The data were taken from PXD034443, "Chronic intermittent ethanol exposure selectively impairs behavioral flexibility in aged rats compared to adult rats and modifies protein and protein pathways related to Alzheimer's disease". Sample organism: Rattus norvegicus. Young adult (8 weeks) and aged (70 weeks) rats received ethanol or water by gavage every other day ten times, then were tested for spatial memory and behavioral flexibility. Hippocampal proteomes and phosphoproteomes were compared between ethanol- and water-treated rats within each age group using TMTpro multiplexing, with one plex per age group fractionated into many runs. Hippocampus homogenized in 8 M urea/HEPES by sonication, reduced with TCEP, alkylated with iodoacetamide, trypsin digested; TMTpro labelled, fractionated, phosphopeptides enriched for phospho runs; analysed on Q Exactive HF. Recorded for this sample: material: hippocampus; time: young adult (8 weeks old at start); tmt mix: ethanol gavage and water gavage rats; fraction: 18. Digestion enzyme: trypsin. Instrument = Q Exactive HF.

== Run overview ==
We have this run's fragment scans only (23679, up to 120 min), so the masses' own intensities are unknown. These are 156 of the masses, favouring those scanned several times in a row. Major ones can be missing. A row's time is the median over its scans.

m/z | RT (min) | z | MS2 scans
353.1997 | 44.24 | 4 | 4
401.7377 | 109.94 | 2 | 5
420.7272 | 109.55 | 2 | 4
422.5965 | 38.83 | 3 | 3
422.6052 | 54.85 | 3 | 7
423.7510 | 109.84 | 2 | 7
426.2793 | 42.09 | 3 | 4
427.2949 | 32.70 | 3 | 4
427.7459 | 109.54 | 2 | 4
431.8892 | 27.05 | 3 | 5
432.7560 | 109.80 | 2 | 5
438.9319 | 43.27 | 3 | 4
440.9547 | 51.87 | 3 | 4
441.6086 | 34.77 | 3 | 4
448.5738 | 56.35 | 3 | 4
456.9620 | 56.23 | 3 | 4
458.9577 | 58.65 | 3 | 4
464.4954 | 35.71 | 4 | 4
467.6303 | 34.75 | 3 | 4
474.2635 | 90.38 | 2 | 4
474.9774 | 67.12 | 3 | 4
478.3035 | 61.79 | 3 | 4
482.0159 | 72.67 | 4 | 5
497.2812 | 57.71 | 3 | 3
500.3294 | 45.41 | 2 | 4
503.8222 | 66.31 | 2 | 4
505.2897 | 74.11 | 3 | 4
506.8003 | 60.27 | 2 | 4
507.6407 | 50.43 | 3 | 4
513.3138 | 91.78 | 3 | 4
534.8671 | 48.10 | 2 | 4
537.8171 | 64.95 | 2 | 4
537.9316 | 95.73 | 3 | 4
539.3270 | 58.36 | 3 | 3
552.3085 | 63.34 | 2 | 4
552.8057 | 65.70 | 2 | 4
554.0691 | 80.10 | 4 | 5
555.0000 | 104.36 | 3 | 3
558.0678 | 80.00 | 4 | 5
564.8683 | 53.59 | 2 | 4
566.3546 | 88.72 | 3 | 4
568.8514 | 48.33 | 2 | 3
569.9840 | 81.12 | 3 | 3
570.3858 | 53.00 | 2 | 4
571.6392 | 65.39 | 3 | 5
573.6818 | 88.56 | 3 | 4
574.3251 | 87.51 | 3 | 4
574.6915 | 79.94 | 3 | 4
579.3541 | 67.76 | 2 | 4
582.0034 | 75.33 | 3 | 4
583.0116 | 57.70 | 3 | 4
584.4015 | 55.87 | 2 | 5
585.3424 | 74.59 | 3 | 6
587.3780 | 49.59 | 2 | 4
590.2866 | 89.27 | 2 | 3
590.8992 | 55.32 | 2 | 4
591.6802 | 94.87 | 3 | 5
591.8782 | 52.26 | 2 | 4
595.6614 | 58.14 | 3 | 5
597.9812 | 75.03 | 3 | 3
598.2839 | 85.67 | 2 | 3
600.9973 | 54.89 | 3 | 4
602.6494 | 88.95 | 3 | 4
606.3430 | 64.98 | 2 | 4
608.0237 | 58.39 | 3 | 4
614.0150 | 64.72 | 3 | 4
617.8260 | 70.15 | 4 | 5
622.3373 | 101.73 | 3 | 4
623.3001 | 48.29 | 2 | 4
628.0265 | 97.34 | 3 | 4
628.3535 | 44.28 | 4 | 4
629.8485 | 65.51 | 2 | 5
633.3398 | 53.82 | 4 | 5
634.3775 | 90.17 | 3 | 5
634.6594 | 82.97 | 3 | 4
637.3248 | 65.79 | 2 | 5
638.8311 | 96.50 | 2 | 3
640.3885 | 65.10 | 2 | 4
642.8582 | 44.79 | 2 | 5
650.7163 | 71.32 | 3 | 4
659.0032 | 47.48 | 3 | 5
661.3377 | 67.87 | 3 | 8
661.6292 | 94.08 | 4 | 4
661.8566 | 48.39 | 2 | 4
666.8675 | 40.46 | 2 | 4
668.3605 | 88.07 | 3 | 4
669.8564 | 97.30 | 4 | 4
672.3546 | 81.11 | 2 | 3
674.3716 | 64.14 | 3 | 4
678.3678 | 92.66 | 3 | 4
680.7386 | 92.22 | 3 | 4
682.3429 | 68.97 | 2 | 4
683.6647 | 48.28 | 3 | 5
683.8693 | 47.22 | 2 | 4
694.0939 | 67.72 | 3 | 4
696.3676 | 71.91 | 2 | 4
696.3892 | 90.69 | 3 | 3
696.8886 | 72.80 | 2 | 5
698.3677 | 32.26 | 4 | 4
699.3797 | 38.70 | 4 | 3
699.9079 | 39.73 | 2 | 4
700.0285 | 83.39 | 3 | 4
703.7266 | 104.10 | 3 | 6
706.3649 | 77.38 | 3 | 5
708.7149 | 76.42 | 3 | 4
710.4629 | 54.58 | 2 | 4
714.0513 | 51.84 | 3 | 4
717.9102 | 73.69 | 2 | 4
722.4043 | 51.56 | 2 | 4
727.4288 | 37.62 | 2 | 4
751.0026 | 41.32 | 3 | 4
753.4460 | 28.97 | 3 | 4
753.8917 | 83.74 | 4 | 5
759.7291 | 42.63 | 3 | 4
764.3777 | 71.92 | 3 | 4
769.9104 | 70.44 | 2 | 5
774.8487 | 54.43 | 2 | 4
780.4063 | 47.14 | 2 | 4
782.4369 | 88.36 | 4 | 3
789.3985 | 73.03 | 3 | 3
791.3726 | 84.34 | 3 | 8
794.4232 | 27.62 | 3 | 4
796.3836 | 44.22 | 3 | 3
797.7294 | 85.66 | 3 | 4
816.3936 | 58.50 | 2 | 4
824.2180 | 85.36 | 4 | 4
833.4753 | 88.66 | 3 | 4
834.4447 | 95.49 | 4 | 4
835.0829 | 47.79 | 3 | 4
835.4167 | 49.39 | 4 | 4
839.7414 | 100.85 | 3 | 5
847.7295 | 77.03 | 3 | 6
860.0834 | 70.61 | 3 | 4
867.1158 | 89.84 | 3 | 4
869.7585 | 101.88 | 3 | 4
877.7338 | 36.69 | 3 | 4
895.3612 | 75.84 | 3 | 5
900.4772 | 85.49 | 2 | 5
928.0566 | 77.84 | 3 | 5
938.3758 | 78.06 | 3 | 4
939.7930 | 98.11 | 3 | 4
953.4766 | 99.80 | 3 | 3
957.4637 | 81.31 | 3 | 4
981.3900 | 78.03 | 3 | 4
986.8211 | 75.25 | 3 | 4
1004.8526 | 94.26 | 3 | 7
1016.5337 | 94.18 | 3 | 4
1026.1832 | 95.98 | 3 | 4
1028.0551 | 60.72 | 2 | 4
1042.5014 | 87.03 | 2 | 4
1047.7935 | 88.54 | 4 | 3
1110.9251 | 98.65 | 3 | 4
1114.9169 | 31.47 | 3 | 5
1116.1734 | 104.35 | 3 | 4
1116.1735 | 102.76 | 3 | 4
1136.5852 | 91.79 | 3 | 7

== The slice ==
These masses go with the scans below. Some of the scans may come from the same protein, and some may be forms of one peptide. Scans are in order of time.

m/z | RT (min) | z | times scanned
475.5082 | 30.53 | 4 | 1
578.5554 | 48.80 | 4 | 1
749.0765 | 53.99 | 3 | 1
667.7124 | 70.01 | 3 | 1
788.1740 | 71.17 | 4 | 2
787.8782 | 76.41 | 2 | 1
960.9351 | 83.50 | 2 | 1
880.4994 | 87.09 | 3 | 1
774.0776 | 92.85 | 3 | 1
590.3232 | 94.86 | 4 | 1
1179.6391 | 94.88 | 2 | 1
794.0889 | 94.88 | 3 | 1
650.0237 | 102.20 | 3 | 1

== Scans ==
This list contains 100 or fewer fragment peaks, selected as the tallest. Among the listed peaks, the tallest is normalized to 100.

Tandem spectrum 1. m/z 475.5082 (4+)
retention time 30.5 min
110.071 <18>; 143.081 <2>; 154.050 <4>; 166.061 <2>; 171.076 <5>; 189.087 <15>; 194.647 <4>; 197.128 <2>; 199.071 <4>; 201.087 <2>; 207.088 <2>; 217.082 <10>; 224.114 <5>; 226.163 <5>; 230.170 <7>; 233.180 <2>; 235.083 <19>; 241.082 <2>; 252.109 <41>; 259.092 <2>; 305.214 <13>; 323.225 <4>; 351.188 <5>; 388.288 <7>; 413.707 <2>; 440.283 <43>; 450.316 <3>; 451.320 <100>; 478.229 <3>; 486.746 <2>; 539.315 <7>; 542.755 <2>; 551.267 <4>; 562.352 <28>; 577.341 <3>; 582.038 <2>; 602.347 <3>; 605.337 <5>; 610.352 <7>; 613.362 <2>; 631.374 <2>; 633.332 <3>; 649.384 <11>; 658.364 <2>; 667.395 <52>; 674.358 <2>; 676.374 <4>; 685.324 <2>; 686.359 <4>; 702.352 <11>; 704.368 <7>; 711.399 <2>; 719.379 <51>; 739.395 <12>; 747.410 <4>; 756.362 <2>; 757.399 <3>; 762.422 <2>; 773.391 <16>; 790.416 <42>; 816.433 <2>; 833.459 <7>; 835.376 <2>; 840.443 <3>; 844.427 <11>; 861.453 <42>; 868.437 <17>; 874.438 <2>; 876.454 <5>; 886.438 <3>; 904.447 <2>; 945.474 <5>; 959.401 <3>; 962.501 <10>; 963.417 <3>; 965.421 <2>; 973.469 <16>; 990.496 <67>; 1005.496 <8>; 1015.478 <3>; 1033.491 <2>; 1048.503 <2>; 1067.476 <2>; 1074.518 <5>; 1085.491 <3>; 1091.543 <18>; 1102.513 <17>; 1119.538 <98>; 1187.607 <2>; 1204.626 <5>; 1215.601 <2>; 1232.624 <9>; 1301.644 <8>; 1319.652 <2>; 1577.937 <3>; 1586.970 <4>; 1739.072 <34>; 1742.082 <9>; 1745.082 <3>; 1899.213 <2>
ID: (+304.21)-NHYAAEEISEK(+304.21)
How sure: 0.99
Source protein: Spectrin beta chain, non-erythrocytic 2 (Sptbn2, Q9QWN8)
Marked peaks:
mz,ion
451.320,y1+
1119.538,b7+
990.496,b6+
667.395,y3+
719.379,b3+
861.453,b5+
790.416,b4+
562.352,y2-H2O+
1091.543,a7+
110.071,imm(H)
1102.513,b7-NH3+
973.469,b6-NH3+
773.391,b4-NH3+
189.087,int(SE-CO)
305.214,cleaved tag
702.352,b3-NH3+
844.427,b5-NH3+
649.384,y3-H2O+
962.501,a6+
217.082,int(SE)
1232.624,b8+
1301.644,b9-H2O+
833.459,a5+
1204.626,a8+
226.163,y1++
351.188,b3-H2O++
551.267,b7-H2O++
199.071,int(SE-H2O)
259.092,int(EE)
241.082,int(EE-H2O)
762.422,a4+
486.746,b6-H2O++
1215.601,b8-NH3+
1319.652,b9+
143.081,int(AA)
201.087,int(AE)

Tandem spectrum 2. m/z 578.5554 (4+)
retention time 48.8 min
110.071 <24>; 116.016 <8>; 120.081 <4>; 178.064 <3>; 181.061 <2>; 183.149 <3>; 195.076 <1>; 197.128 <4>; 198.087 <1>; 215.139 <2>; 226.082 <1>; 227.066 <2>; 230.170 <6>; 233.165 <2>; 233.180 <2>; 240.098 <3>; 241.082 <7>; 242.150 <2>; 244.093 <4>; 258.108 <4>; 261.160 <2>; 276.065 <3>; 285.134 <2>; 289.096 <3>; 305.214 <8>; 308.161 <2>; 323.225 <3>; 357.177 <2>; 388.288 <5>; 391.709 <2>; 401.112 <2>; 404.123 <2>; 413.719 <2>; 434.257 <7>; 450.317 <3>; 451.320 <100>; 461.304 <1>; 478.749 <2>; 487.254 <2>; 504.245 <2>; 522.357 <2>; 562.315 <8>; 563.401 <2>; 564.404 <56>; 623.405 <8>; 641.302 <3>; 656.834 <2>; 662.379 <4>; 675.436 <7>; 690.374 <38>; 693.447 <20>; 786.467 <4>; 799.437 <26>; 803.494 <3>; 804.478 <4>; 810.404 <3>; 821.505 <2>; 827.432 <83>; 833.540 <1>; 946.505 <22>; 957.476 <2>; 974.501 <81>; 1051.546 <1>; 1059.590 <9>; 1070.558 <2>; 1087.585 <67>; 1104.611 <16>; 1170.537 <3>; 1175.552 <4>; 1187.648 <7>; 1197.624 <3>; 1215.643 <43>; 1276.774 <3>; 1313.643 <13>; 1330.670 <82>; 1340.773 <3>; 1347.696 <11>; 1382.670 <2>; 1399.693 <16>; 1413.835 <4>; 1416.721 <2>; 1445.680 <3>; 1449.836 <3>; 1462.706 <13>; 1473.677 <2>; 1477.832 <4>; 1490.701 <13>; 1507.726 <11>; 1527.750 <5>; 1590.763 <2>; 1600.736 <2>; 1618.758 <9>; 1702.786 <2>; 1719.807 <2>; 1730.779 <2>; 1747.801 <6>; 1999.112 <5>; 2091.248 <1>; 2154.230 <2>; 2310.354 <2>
ID: (+304.21)-EQQHFLQDC(+57.02)QELK(+304.21)
How sure: 0.99
Source protein: Spectrin beta chain, non-erythrocytic 2 (Sptbn2, Q9QWN8)
Marked peaks:
mz,ion
451.320,y1+
827.432,b4+
1330.670,b8+
974.501,b5+
1087.585,b6+
564.404,y2+
1215.643,b7+
690.374,b3+
799.437,a4+
110.071,imm(H)
946.505,a5+
693.447,y3+
1313.643,b8-NH3+
1462.706,a9+
1490.701,b9+
1618.758,b10+
1059.590,a6+
305.214,cleaved tag
562.315,b2+
434.257,b1+
1187.648,a7+
675.436,y3-H2O+
1747.801,b11+
662.379,a3+
120.081,imm(F)
258.108,int(QE)
804.478,y4-NH3+
244.093,int(QD)
276.065,int(DC(+57.02))
803.494,y4-H2O+
289.096,int(C(+57.02)Q)
810.404,b4-NH3+
1197.624,b7-H2O+
240.098,int(QE-H2O)
957.476,b5-NH3+
1730.779,b11-NH3+
1590.763,a10+
1600.736,b10-H2O+
1070.558,b6-NH3+
821.505,y4+
404.123,int(QDC(+57.02))
504.245,int(FLQD)
656.834,b8-H2O++
1473.677,b9-NH3+
357.177,int(LQD)
285.134,int(HF)
261.160,int(FL)
233.165,int(FL-CO)
478.749,b5-H2O++
242.150,int(LQ)
1719.807,a11+

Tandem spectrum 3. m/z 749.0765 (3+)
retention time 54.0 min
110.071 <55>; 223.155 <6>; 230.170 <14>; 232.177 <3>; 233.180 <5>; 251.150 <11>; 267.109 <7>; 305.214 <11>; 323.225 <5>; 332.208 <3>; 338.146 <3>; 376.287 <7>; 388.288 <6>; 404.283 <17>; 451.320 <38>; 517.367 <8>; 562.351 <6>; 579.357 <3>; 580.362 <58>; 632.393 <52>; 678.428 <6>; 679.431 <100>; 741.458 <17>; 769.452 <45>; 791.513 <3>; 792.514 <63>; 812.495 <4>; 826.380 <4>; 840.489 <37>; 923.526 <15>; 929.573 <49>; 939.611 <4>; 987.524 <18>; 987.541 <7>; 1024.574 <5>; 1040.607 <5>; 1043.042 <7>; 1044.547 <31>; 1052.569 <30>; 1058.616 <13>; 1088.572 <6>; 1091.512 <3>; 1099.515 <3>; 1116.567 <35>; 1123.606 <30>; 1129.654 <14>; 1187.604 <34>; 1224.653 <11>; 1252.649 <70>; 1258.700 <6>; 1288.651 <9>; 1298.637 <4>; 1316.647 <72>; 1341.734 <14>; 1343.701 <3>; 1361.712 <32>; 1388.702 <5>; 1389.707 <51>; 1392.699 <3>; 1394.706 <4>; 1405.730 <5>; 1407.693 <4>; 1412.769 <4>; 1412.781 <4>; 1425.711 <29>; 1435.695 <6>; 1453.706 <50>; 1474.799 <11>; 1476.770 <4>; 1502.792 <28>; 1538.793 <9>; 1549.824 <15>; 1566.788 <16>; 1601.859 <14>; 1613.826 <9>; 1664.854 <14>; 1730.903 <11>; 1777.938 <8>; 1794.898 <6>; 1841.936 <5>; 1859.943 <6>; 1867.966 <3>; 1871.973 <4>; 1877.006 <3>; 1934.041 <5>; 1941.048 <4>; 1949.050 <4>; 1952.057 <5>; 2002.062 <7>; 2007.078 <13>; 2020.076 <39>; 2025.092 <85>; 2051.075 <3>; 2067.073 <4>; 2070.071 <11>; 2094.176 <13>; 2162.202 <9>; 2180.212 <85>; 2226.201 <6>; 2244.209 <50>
ID: (+304.21)-VLDHAM(+15.99)EAEHLVEK(+304.21)
How sure: 0.99
Source protein: Spectrin beta chain, non-erythrocytic 2 (Sptbn2, Q9QWN8)
Marked peaks:
mz,ion
679.431,y3+
1316.647,b9+
1252.649,b9-CH4SO+
792.514,y4+
580.362,y2+
110.071,imm(H)
632.393,b3+
1389.707,b10-CH4SO+
1453.706,b10+
929.573,y5+
769.452,b4+
451.320,y1+
840.489,b5+
1116.567,b7+
1187.604,b8+
1123.606,b8-CH4SO+
1052.569,b7-CH4SO+
1425.711,a10+
1502.792,b11-CH4SO+
987.524,b6+
741.458,a4+
404.283,b1+
1566.788,b11+
923.526,b6-CH4SO+
1549.824,y11-CH4SO+
1664.854,y12-CH4SO+
1601.859,b12-CH4SO+
1129.654,y7+
1341.734,y9-CH4SO+
1058.616,y6+
305.214,cleaved tag
251.150,int(HL)
1730.903,b13-CH4SO+
1538.793,a11+
1288.651,a9+
1613.826,y11+
517.367,b2+
1777.938,y13-CH4SO+
376.287,a1+
267.109,int(EH)
562.351,y2-H2O+
1794.898,b13+
223.155,int(HL-CO)
1258.700,y8+
1435.695,b10-H2O+
1088.572,a7+
1405.730,y9+
1841.936,y13+
1388.702,y9-NH3+
1040.607,y6-H2O+
812.495,a5+
1476.770,y10+
1412.769,y10-CH4SO+
1298.637,b9-H2O+
338.146,int(AEH)

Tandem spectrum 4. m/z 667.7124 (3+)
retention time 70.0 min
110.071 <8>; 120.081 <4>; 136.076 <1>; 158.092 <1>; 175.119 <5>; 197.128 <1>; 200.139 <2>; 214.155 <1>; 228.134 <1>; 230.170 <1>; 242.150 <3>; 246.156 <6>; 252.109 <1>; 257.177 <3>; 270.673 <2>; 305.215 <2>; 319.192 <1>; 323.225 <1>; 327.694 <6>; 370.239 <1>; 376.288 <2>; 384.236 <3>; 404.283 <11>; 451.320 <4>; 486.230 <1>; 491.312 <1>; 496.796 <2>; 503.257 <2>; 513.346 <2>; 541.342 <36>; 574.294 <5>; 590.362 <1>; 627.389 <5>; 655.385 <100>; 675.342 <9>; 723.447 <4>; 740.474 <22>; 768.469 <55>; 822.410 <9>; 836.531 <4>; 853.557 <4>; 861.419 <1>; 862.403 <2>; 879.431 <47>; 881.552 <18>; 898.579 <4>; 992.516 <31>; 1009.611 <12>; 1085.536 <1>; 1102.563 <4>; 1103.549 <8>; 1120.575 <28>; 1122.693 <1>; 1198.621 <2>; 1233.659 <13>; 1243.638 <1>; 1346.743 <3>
ID: (+304.21)-VHNLLQLGFTAQEAR
How sure: 0.99
Source protein: Negative regulator of ubiquitin-like proteins 1 (Nub1, A0ABK0LZ87)
Marked peaks:
mz,ion
655.385,b3+
768.469,b4+
879.431,y8+
541.342,b2+
992.516,y9+
1120.575,y10+
740.474,a4+
881.552,b5+
1233.659,y11+
1009.611,b6+
404.283,b1+
822.410,y7+
675.342,y6+
1103.549,y10-NH3+
110.071,imm(H)
246.156,y2+
574.294,y5+
175.119,y1+
627.389,a3+
853.557,a5+
1102.563,y10-H2O+
120.081,imm(F)
242.150,int(LQ)
1346.743,y12+
200.139,int(NL-CO)
376.288,a1+
503.257,y4+
862.403,y8-NH3+
496.796,b6-NH3++
305.215,cleaved tag
513.346,a2+
214.155,int(LQ-CO)
1122.693,b7+
486.230,y4-NH3+
228.134,int(NL)
319.192,b3-H2O++
861.419,y8-H2O+
252.109,int(HN)
158.092,y1-NH3+
590.362,b8++

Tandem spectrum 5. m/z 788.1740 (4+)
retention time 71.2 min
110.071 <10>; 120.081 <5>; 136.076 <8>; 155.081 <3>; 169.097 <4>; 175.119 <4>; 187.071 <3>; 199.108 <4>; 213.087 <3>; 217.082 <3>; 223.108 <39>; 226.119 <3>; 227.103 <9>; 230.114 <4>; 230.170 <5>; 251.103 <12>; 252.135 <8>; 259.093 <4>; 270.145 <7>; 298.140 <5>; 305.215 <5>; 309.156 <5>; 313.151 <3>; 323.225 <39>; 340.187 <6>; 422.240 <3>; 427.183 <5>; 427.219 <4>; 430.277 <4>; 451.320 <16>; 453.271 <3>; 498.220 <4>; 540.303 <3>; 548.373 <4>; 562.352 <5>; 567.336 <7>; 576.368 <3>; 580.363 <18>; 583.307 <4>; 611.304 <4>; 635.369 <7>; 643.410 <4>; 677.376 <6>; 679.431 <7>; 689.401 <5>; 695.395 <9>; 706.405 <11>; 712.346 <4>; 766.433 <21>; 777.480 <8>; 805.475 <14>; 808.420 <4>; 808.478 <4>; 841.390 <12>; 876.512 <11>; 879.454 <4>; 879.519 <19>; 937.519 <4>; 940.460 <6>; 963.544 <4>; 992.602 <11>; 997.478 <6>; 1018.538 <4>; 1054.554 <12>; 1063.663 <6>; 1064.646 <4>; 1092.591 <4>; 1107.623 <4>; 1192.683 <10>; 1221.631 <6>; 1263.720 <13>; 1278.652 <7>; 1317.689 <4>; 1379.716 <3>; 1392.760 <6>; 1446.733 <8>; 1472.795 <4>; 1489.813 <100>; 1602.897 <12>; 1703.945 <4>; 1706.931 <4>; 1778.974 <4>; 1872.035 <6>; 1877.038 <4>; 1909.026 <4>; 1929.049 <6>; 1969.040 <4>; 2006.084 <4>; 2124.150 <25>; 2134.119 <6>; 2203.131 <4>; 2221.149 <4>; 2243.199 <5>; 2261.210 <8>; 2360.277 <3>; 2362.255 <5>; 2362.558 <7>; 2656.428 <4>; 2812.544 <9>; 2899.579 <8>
ID: (+304.21)-TQTAVASEEGPATLPEAEALLAQHAALR
How sure: 0.99
Source protein: Spectrin beta chain, non-erythrocytic 2 (Sptbn2, Q9QWN8)
Marked peaks:
mz,ion
1489.813,y14+
766.433,y7+
879.519,y8+
805.475,b5+
1263.720,y12+
1602.897,y15+
706.405,b4+
992.602,y9+
876.512,b6+
1192.683,y11+
110.071,imm(H)
695.395,y6+
252.135,int(PAT-H2O)
777.480,a5+
1446.733,b12+
1278.652,b10+
270.145,int(PAT)
567.336,y5+
635.369,b3+
1221.631,b9+
1872.035,y18+
1392.760,y13+
340.187,int(LPE)
1929.049,y19+
298.140,int(PEA)
427.183,int(PEAE)
305.215,cleaved tag
175.119,y1+
611.304,int(PEAEAL)
1092.591,b8+
1703.945,y16+
498.220,int(PEAEA)
430.277,y4+
963.544,b7+
1472.795,y14-NH3+
226.119,int(GPA)

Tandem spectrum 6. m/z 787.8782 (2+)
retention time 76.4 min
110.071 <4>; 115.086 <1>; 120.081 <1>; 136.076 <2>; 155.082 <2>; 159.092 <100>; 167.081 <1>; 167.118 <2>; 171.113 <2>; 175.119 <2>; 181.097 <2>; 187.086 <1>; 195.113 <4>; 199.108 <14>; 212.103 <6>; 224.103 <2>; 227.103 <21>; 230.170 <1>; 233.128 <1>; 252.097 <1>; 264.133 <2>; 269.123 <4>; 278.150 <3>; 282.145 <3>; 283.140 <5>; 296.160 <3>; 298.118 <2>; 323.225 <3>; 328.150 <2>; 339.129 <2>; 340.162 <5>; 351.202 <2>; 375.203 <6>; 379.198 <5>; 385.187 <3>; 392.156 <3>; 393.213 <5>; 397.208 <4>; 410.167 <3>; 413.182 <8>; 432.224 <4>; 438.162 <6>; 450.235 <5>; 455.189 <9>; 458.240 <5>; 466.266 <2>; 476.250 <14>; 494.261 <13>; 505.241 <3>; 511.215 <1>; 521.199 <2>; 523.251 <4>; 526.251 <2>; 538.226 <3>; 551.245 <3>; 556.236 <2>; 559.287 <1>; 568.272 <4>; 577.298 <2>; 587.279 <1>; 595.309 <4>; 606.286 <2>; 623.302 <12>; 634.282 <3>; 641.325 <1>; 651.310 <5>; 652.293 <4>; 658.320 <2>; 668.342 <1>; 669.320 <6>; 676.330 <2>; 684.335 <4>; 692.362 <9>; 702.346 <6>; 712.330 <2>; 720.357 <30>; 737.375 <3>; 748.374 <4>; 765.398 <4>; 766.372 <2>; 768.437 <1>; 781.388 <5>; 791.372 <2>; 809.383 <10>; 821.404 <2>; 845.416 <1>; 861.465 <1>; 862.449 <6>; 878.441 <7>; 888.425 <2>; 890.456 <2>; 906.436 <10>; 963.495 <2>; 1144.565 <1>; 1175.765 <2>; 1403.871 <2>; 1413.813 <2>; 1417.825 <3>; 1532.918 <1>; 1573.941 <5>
ID: unknown

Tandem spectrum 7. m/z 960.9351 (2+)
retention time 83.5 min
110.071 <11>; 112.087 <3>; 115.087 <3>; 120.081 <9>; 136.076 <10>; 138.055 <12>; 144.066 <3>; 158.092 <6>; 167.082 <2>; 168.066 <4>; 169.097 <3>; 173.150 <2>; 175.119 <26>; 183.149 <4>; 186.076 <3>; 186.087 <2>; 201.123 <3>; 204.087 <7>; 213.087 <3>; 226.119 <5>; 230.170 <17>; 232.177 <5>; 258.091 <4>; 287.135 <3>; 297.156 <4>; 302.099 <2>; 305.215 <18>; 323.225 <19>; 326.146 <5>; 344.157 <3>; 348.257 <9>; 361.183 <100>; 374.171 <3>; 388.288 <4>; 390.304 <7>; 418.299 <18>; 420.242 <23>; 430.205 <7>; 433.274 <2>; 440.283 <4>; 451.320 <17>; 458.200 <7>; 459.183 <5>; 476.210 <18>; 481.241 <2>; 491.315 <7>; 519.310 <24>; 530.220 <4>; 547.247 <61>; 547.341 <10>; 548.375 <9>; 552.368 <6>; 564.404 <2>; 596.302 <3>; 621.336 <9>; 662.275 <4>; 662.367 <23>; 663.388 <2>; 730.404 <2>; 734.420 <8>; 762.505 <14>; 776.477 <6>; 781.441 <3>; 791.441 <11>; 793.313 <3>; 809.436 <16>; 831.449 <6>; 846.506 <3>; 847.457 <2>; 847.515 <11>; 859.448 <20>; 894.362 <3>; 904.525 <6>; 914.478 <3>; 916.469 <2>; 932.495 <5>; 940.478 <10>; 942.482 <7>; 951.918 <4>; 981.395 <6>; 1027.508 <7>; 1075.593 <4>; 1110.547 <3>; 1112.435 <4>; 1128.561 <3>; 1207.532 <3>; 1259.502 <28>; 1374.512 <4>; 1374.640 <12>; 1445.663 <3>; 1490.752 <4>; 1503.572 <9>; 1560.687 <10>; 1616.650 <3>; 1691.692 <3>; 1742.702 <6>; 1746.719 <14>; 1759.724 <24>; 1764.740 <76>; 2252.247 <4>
ID: (+304.21)-LEDFMSTMDAN(+0.98)GER
How sure: 0.99
Source protein: Spectrin beta chain, non-erythrocytic 2 (Sptbn2, Q9QWN8)
Marked peaks:
mz,ion
361.183,y3+
547.247,y5+
1259.502,y11+
175.119,y1+
662.367,b3+
418.299,b1+
476.210,y4+
305.215,cleaved tag
809.436,b4+
1560.687,b11+
547.341,b2+
940.478,b5+
120.081,imm(F)
1503.572,y13+
390.304,a1+
1027.508,b6+
458.200,y4-H2O+
158.092,y1-NH3+
981.395,y9+
459.183,y4-NH3+
1112.435,y10+
530.220,y5-NH3+
662.275,y6+
1128.561,b7+
1445.663,b10+
1110.547,b7-H2O+
894.362,y8+
344.157,y3-NH3+
793.313,y7+
287.135,y2-NH3+
112.087,imm(R-NH3)
781.441,a4+
302.099,int(DAN(+0.98))

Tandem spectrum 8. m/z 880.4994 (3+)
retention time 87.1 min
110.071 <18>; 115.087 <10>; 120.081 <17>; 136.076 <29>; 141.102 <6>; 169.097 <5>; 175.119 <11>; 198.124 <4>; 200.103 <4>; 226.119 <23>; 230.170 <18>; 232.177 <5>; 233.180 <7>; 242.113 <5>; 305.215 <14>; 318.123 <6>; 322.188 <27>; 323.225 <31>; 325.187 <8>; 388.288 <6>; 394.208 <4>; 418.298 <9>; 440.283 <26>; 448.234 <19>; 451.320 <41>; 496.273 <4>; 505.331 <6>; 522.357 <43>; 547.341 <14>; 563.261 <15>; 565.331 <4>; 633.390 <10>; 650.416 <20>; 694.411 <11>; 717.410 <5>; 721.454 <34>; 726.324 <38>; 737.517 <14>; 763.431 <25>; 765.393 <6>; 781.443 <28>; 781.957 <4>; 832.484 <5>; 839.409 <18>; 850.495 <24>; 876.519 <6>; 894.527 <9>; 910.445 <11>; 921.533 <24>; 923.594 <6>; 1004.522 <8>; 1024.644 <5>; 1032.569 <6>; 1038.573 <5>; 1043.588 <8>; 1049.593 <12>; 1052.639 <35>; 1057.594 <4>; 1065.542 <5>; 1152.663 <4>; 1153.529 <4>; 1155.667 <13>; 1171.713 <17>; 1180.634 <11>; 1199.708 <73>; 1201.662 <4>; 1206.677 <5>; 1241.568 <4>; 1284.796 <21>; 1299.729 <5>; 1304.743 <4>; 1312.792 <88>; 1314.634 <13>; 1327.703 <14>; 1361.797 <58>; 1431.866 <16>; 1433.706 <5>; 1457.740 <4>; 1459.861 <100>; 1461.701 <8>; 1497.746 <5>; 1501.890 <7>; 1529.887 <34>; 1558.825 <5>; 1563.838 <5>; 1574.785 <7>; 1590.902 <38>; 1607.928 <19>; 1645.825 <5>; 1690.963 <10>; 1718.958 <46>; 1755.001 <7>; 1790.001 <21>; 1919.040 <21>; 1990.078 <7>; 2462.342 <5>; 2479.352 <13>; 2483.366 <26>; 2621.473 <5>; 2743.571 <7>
ID: (+304.21)-K(+304.21)WEFIFMQAEAQAK(+304.21)
How sure: 0.99
Source protein: Regulator of G-protein signaling 7 (Rgs7, P49803)
Marked peaks:
mz,ion
1459.861,b6+
1312.792,b5+
1199.708,b4+
1718.958,b8+
522.357,y2+
451.320,y1+
1590.902,b7+
1052.639,b3+
721.454,y4+
921.533,y6+
850.495,y5+
1284.796,a5+
1790.001,b9+
1919.040,b10+
650.416,y3+
1171.713,a4+
120.081,imm(F)
1431.866,a6+
737.517,b1+
1327.703,y9+
305.215,cleaved tag
1049.593,y7+
1180.634,y8+
1690.963,a8+
633.390,y3-NH3+
1990.078,b11+
1032.569,y7-NH3+
505.331,y2-NH3+
923.594,b2+
832.484,y5-H2O+
1024.644,a3+
200.103,int(QA)

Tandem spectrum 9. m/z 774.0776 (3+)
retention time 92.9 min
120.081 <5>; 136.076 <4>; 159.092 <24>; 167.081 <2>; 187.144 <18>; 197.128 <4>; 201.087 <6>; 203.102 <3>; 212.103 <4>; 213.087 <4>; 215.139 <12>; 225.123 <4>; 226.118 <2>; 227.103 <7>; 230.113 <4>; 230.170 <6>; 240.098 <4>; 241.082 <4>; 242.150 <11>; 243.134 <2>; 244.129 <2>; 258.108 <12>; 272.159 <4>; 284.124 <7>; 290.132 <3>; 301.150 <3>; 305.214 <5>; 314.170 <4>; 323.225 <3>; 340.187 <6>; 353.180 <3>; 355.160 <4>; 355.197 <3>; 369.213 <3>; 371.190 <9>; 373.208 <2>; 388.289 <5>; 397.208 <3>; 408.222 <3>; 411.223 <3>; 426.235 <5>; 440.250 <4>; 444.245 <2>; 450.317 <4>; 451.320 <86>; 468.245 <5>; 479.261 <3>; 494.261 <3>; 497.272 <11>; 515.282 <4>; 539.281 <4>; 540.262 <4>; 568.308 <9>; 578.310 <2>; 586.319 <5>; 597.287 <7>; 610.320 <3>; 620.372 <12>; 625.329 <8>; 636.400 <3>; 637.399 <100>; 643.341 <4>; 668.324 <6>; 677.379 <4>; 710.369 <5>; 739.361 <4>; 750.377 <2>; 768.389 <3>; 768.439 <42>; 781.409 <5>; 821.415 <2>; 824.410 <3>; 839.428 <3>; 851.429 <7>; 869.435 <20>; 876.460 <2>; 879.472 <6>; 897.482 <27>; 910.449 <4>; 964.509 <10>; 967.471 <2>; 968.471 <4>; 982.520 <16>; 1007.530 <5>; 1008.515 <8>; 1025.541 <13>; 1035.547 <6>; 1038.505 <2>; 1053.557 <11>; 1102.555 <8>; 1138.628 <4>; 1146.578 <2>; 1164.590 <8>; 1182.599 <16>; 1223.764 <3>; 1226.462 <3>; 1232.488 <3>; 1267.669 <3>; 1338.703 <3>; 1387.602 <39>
ID: TLGTAAAGPELAELQEMWK(+304.21)
How sure: 0.99
Source protein: Spectrin beta chain, non-erythrocytic 2 (Sptbn2, Q9QWN8)
Marked peaks:
mz,ion
637.399,y2+
451.320,y1+
768.439,y3+
897.482,y4+
159.092,imm(W)
869.435,b10+
187.144,a2+
982.520,b11+
1182.599,b13+
1025.541,y5+
258.108,int(QE)
215.139,b2+
620.372,y2-NH3+
1053.557,b12+
242.150,int(LQ)
497.272,b6-H2O+
964.509,b11-H2O+
568.308,b7-H2O+
371.190,int(ELQ)
1008.515,y5-NH3+
1164.590,b13-H2O+
625.329,b8-H2O+
851.429,b10-H2O+
227.103,int(PE)
284.124,int(GPE)
879.472,y4-H2O+
1035.547,b12-H2O+
201.087,int(AE)
340.187,int(PEL)
305.214,cleaved tag
586.319,b7+
426.235,b5-H2O+
1007.530,y5-H2O+
1138.628,y6+
643.341,b8+
314.170,int(ELA)
240.098,int(QE-H2O)
272.159,b3+
225.123,int(EL-H2O)
212.103,int(GTA-H2O)
197.128,b2-H2O+
540.262,int(PELAE)
515.282,b6+
355.160,int(AGPE)
230.113,int(GTA)
353.180,int(ELQ-H2O)
397.208,int(GPEL)
355.197,b4-H2O+
1267.669,y7+
411.223,int(PELA)
1338.703,y8+
301.150,int(GTAA)
243.134,int(EL)
373.208,b4+
444.245,b5+
226.118,int(AGP)
244.129,int(TAA)

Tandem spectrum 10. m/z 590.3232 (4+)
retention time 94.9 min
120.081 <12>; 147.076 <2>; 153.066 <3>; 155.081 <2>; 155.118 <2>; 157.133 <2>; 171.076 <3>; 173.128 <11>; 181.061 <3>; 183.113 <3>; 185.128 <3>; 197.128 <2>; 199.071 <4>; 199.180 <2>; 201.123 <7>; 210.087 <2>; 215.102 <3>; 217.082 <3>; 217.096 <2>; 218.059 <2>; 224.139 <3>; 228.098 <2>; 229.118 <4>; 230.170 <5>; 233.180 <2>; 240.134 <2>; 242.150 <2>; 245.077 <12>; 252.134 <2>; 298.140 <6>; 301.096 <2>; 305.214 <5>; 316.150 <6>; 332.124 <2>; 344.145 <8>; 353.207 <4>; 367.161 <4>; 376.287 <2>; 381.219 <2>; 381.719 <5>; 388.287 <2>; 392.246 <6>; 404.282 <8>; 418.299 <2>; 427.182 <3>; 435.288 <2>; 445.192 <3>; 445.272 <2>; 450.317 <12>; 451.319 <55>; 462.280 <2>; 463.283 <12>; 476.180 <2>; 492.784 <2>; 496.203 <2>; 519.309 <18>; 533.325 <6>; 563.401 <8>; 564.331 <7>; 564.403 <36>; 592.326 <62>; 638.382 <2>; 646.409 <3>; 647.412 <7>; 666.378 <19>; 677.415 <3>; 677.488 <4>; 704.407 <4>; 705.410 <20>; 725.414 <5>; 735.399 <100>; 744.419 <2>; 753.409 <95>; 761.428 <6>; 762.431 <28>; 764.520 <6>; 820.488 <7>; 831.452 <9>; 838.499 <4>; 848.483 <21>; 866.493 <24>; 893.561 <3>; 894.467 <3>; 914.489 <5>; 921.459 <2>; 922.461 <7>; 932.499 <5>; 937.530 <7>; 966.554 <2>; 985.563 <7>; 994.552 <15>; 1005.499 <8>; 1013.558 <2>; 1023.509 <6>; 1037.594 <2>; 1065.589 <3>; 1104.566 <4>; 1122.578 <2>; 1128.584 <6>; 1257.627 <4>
ID: (+304.21)-SAELGC(+57.02)TVDEVESLIK(+304.21)
How sure: 0.99
Source protein: Spectrin beta chain, non-erythrocytic 2 (Sptbn2, Q9QWN8)
Marked peaks:
mz,ion
592.326,b3+
451.319,y1+
564.403,y2+
762.431,b5+
705.410,b4+
463.283,b2+
1005.499,b7-H2O+
344.145,int(VDE)
922.461,b6+
564.331,a3+
764.520,y4+
392.246,b1+
1023.509,b7+
316.150,int(TVD)
298.140,int(TVD-H2O)
305.214,cleaved tag
677.488,y3+
1104.566,b8-H2O+
893.561,y5+
894.467,a6+
445.192,int(TVDE)
677.415,a4+
744.419,b5-H2O+
1122.578,b8+
476.180,int(C(+57.02)TVD)
445.272,b2-H2O+
435.288,a2+

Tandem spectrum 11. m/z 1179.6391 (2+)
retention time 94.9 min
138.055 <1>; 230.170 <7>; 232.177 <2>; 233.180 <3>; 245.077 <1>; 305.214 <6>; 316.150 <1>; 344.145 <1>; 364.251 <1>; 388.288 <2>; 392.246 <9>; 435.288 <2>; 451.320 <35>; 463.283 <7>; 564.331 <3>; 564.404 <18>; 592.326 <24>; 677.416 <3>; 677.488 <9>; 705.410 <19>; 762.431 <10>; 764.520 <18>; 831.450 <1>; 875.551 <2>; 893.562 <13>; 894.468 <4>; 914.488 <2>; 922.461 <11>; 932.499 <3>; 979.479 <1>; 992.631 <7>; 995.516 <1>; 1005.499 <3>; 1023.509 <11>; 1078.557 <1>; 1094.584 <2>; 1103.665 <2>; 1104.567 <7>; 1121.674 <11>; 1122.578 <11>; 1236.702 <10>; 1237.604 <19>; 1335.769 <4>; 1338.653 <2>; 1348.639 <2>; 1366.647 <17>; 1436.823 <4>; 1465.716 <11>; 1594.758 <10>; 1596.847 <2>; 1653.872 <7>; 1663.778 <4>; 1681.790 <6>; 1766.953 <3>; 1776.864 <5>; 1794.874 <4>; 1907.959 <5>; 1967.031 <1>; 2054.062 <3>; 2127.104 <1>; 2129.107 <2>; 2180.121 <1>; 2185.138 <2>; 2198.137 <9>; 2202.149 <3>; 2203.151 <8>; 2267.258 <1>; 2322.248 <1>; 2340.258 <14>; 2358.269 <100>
Same neutral mass as scan 10, in a different charge state and at about the same time. Shared peaks include that scan's b6+, b7+, b8+, y1+, y2+, y3+, y4+ and y5+.
ID: (+304.21)-SAELGC(+57.02)TVDEVESLIK(+304.21)
How sure: 0.99
Source protein: Spectrin beta chain, non-erythrocytic 2 (Sptbn2, Q9QWN8)
Marked peaks:
mz,ion
2358.269,parent+
451.320,y1+
592.326,b3+
705.410,b4+
1237.604,b9+
564.404,y2+
764.520,y4+
1366.647,b10+
893.562,y5+
1023.509,b7+
1465.716,b11+
1122.578,b8+
1121.674,y7+
922.461,b6+
762.431,b5+
1236.702,y8+
1594.758,b12+
392.246,b1+
677.488,y3+
992.631,y6+
1104.567,b8-H2O+
463.283,b2+
1653.872,y12+
305.214,cleaved tag
1681.790,b13+
1907.959,b15+
1776.864,b14-H2O+
1794.874,b14+
1335.769,y9+
1663.778,b13-H2O+
894.468,a6+
1436.823,y10+
564.331,a3+
1005.499,b7-H2O+
677.416,a4+
1766.953,y13+
1103.665,y7-H2O+
875.551,y5-H2O+
1338.653,a10+
1094.584,a8+
1596.847,y11+
435.288,a2+
1348.639,b10-H2O+
995.516,a7+
364.251,a1+
1967.031,y15+
316.150,int(TVD)
344.145,int(VDE)
245.077,int(DE)

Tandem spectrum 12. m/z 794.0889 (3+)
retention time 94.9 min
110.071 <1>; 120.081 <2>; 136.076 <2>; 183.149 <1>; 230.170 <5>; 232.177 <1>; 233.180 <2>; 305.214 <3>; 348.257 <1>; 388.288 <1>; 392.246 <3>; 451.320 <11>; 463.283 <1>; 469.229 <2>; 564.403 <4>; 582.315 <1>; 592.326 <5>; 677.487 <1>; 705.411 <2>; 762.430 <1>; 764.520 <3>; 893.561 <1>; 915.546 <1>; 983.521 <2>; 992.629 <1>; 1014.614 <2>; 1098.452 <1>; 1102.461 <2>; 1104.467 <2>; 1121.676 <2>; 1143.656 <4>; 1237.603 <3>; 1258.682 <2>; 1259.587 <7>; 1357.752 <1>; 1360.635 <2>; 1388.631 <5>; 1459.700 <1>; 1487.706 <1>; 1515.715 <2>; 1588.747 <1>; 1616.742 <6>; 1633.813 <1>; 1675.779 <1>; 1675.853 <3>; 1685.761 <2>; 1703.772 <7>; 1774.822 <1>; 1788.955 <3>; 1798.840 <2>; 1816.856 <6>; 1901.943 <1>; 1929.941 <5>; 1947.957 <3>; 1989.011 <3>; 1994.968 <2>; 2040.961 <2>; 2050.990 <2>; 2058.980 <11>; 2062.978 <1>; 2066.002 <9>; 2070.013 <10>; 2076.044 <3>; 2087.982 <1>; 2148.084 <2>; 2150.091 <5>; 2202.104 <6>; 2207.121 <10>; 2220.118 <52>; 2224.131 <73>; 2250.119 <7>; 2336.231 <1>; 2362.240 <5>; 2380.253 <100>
Against scan 10, the neutral mass is about 21.98 Da heavier. Shared peaks include that scan's b3+, b4+, b5+, y1+, y2+, y3+, y4+ and y5+.
ID: (+304.21)-SAELGC(+57.02)TVDEVESLIK(+304.21) plus a sodium ion in place of a proton (+21.982 Da), site not determined
How sure: 0.90
Source protein: Spectrin beta chain, non-erythrocytic 2 (Sptbn2, Q9QWN8)
Marked peaks:
mz,ion
2380.253,parent+
451.320,y1+
1259.587,b9+
1703.772,b13+
1816.856,b14+
1616.742,b12+
1388.631,b10+
1929.941,b15+
592.326,b3+
564.403,y2+
305.214,cleaved tag
764.520,y4+
1675.853,y12+
1989.011,y15+
392.246,b1+
1121.676,y7+
705.411,b4+
1798.840,b14-H2O+
1258.682,y8+
1685.761,b13-H2O+
1360.635,a10+
992.629,y6+
1357.752,y9+
463.283,b2+
1588.747,a12+
762.430,b5+
1459.700,a11+
1487.706,b11+
1901.943,a15+
677.487,y3+
893.561,y5+
1675.779,a13+

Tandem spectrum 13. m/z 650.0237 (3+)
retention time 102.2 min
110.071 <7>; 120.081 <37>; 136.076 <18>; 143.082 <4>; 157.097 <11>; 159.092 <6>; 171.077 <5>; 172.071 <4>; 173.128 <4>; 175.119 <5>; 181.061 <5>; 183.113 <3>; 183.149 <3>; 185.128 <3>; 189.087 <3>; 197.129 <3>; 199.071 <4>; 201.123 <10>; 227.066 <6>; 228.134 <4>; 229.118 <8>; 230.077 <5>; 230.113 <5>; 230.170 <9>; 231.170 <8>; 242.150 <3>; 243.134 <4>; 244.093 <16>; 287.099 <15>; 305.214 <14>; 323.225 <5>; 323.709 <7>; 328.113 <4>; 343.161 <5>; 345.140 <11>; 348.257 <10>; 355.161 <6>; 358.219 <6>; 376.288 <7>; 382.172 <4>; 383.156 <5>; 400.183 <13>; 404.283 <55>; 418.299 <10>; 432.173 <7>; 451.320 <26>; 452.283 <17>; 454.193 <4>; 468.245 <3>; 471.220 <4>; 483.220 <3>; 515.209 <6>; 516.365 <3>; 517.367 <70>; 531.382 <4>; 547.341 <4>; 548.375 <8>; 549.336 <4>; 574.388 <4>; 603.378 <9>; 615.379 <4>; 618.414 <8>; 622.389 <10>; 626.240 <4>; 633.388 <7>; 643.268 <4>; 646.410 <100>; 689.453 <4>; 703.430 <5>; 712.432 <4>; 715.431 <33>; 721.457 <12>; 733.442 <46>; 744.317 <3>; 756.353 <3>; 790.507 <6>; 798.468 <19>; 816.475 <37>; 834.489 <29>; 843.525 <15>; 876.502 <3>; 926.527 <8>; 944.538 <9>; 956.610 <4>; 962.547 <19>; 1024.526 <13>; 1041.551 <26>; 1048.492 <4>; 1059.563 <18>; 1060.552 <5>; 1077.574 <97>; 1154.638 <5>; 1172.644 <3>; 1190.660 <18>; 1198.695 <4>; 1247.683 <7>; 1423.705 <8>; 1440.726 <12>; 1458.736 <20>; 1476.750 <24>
ID: (+304.21)-VIESTQDLGNDLAGVL
How sure: 0.99
Source protein: Spectrin beta chain, non-erythrocytic 2 (Sptbn2, Q9QWN8)
Marked peaks:
mz,ion
646.410,b3+
1077.574,b7+
517.367,b2+
404.283,b1+
733.442,b4+
816.475,b5-H2O+
715.431,b4-H2O+
834.489,b5+
1476.750,b11+
1458.736,b11-H2O+
962.547,b6+
1059.563,b7-H2O+
1190.660,b8+
244.093,int(QD)
287.099,int(GND)
305.214,cleaved tag
400.183,int(DLGN)
157.097,int(GV)
345.140,int(TQD)
201.123,int(DL-CO)
944.538,b6-H2O+
618.414,a3+
229.118,int(DL)
231.170,y2+
432.173,int(STQD)
376.288,a1+
1247.683,b9+
230.077,int(ND)
230.113,int(TQ)
1060.552,b7-NH3+
343.161,int(NDL)
171.077,int(ST-H2O)
172.071,int(GN)
228.134,int(AGV)
243.134,int(IE)
185.128,int(LA)
189.087,int(ST)
1172.644,b8-H2O+
242.150,int(LAG)

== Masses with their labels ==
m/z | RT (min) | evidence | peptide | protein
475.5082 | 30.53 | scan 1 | (+304.21)-NHYAAEEISEK(+304.21) | Sptbn2
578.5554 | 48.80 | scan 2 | (+304.21)-EQQHFLQDC(+57.02)QELK(+304.21) | Sptbn2
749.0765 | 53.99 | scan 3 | (+304.21)-VLDHAM(+15.99)EAEHLVEK(+304.21) | Sptbn2
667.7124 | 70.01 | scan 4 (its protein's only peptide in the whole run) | (+304.21)-VHNLLQLGFTAQEAR | Nub1 (rests on one peptide)
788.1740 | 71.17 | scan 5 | (+304.21)-TQTAVASEEGPATLPEAEALLAQHAALR | Sptbn2
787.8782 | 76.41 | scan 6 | unknown | -
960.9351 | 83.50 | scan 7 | (+304.21)-LEDFMSTMDAN(+0.98)GER | Sptbn2
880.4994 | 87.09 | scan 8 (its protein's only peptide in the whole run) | (+304.21)-K(+304.21)WEFIFMQAEAQAK(+304.21) | Rgs7 (rests on one peptide)
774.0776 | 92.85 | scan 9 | TLGTAAAGPELAELQEMWK(+304.21) | Sptbn2
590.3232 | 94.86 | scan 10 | (+304.21)-SAELGC(+57.02)TVDEVESLIK(+304.21) | Sptbn2
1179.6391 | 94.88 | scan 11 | (+304.21)-SAELGC(+57.02)TVDEVESLIK(+304.21) | Sptbn2
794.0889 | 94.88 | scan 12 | (+304.21)-SAELGC(+57.02)TVDEVESLIK(+304.21) with a sodium ion in place of a proton (+21.982 Da) (unlocalised) | Sptbn2
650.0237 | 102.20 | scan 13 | (+304.21)-VIESTQDLGNDLAGVL | Sptbn2

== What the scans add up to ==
- Scans 1, 2, 3, 5, 7, 9, 10, 11, 12 and 13: 8 peptides of Spectrin beta chain, non-erythrocytic 2 (Sptbn2, Q9QWN8). These scans cover residues 296-309, 980-995, 1084-1111, 1214-1227, 1279-1291, 1553-1571, 1977-1987 and 2038-2053 of its 2388 residues.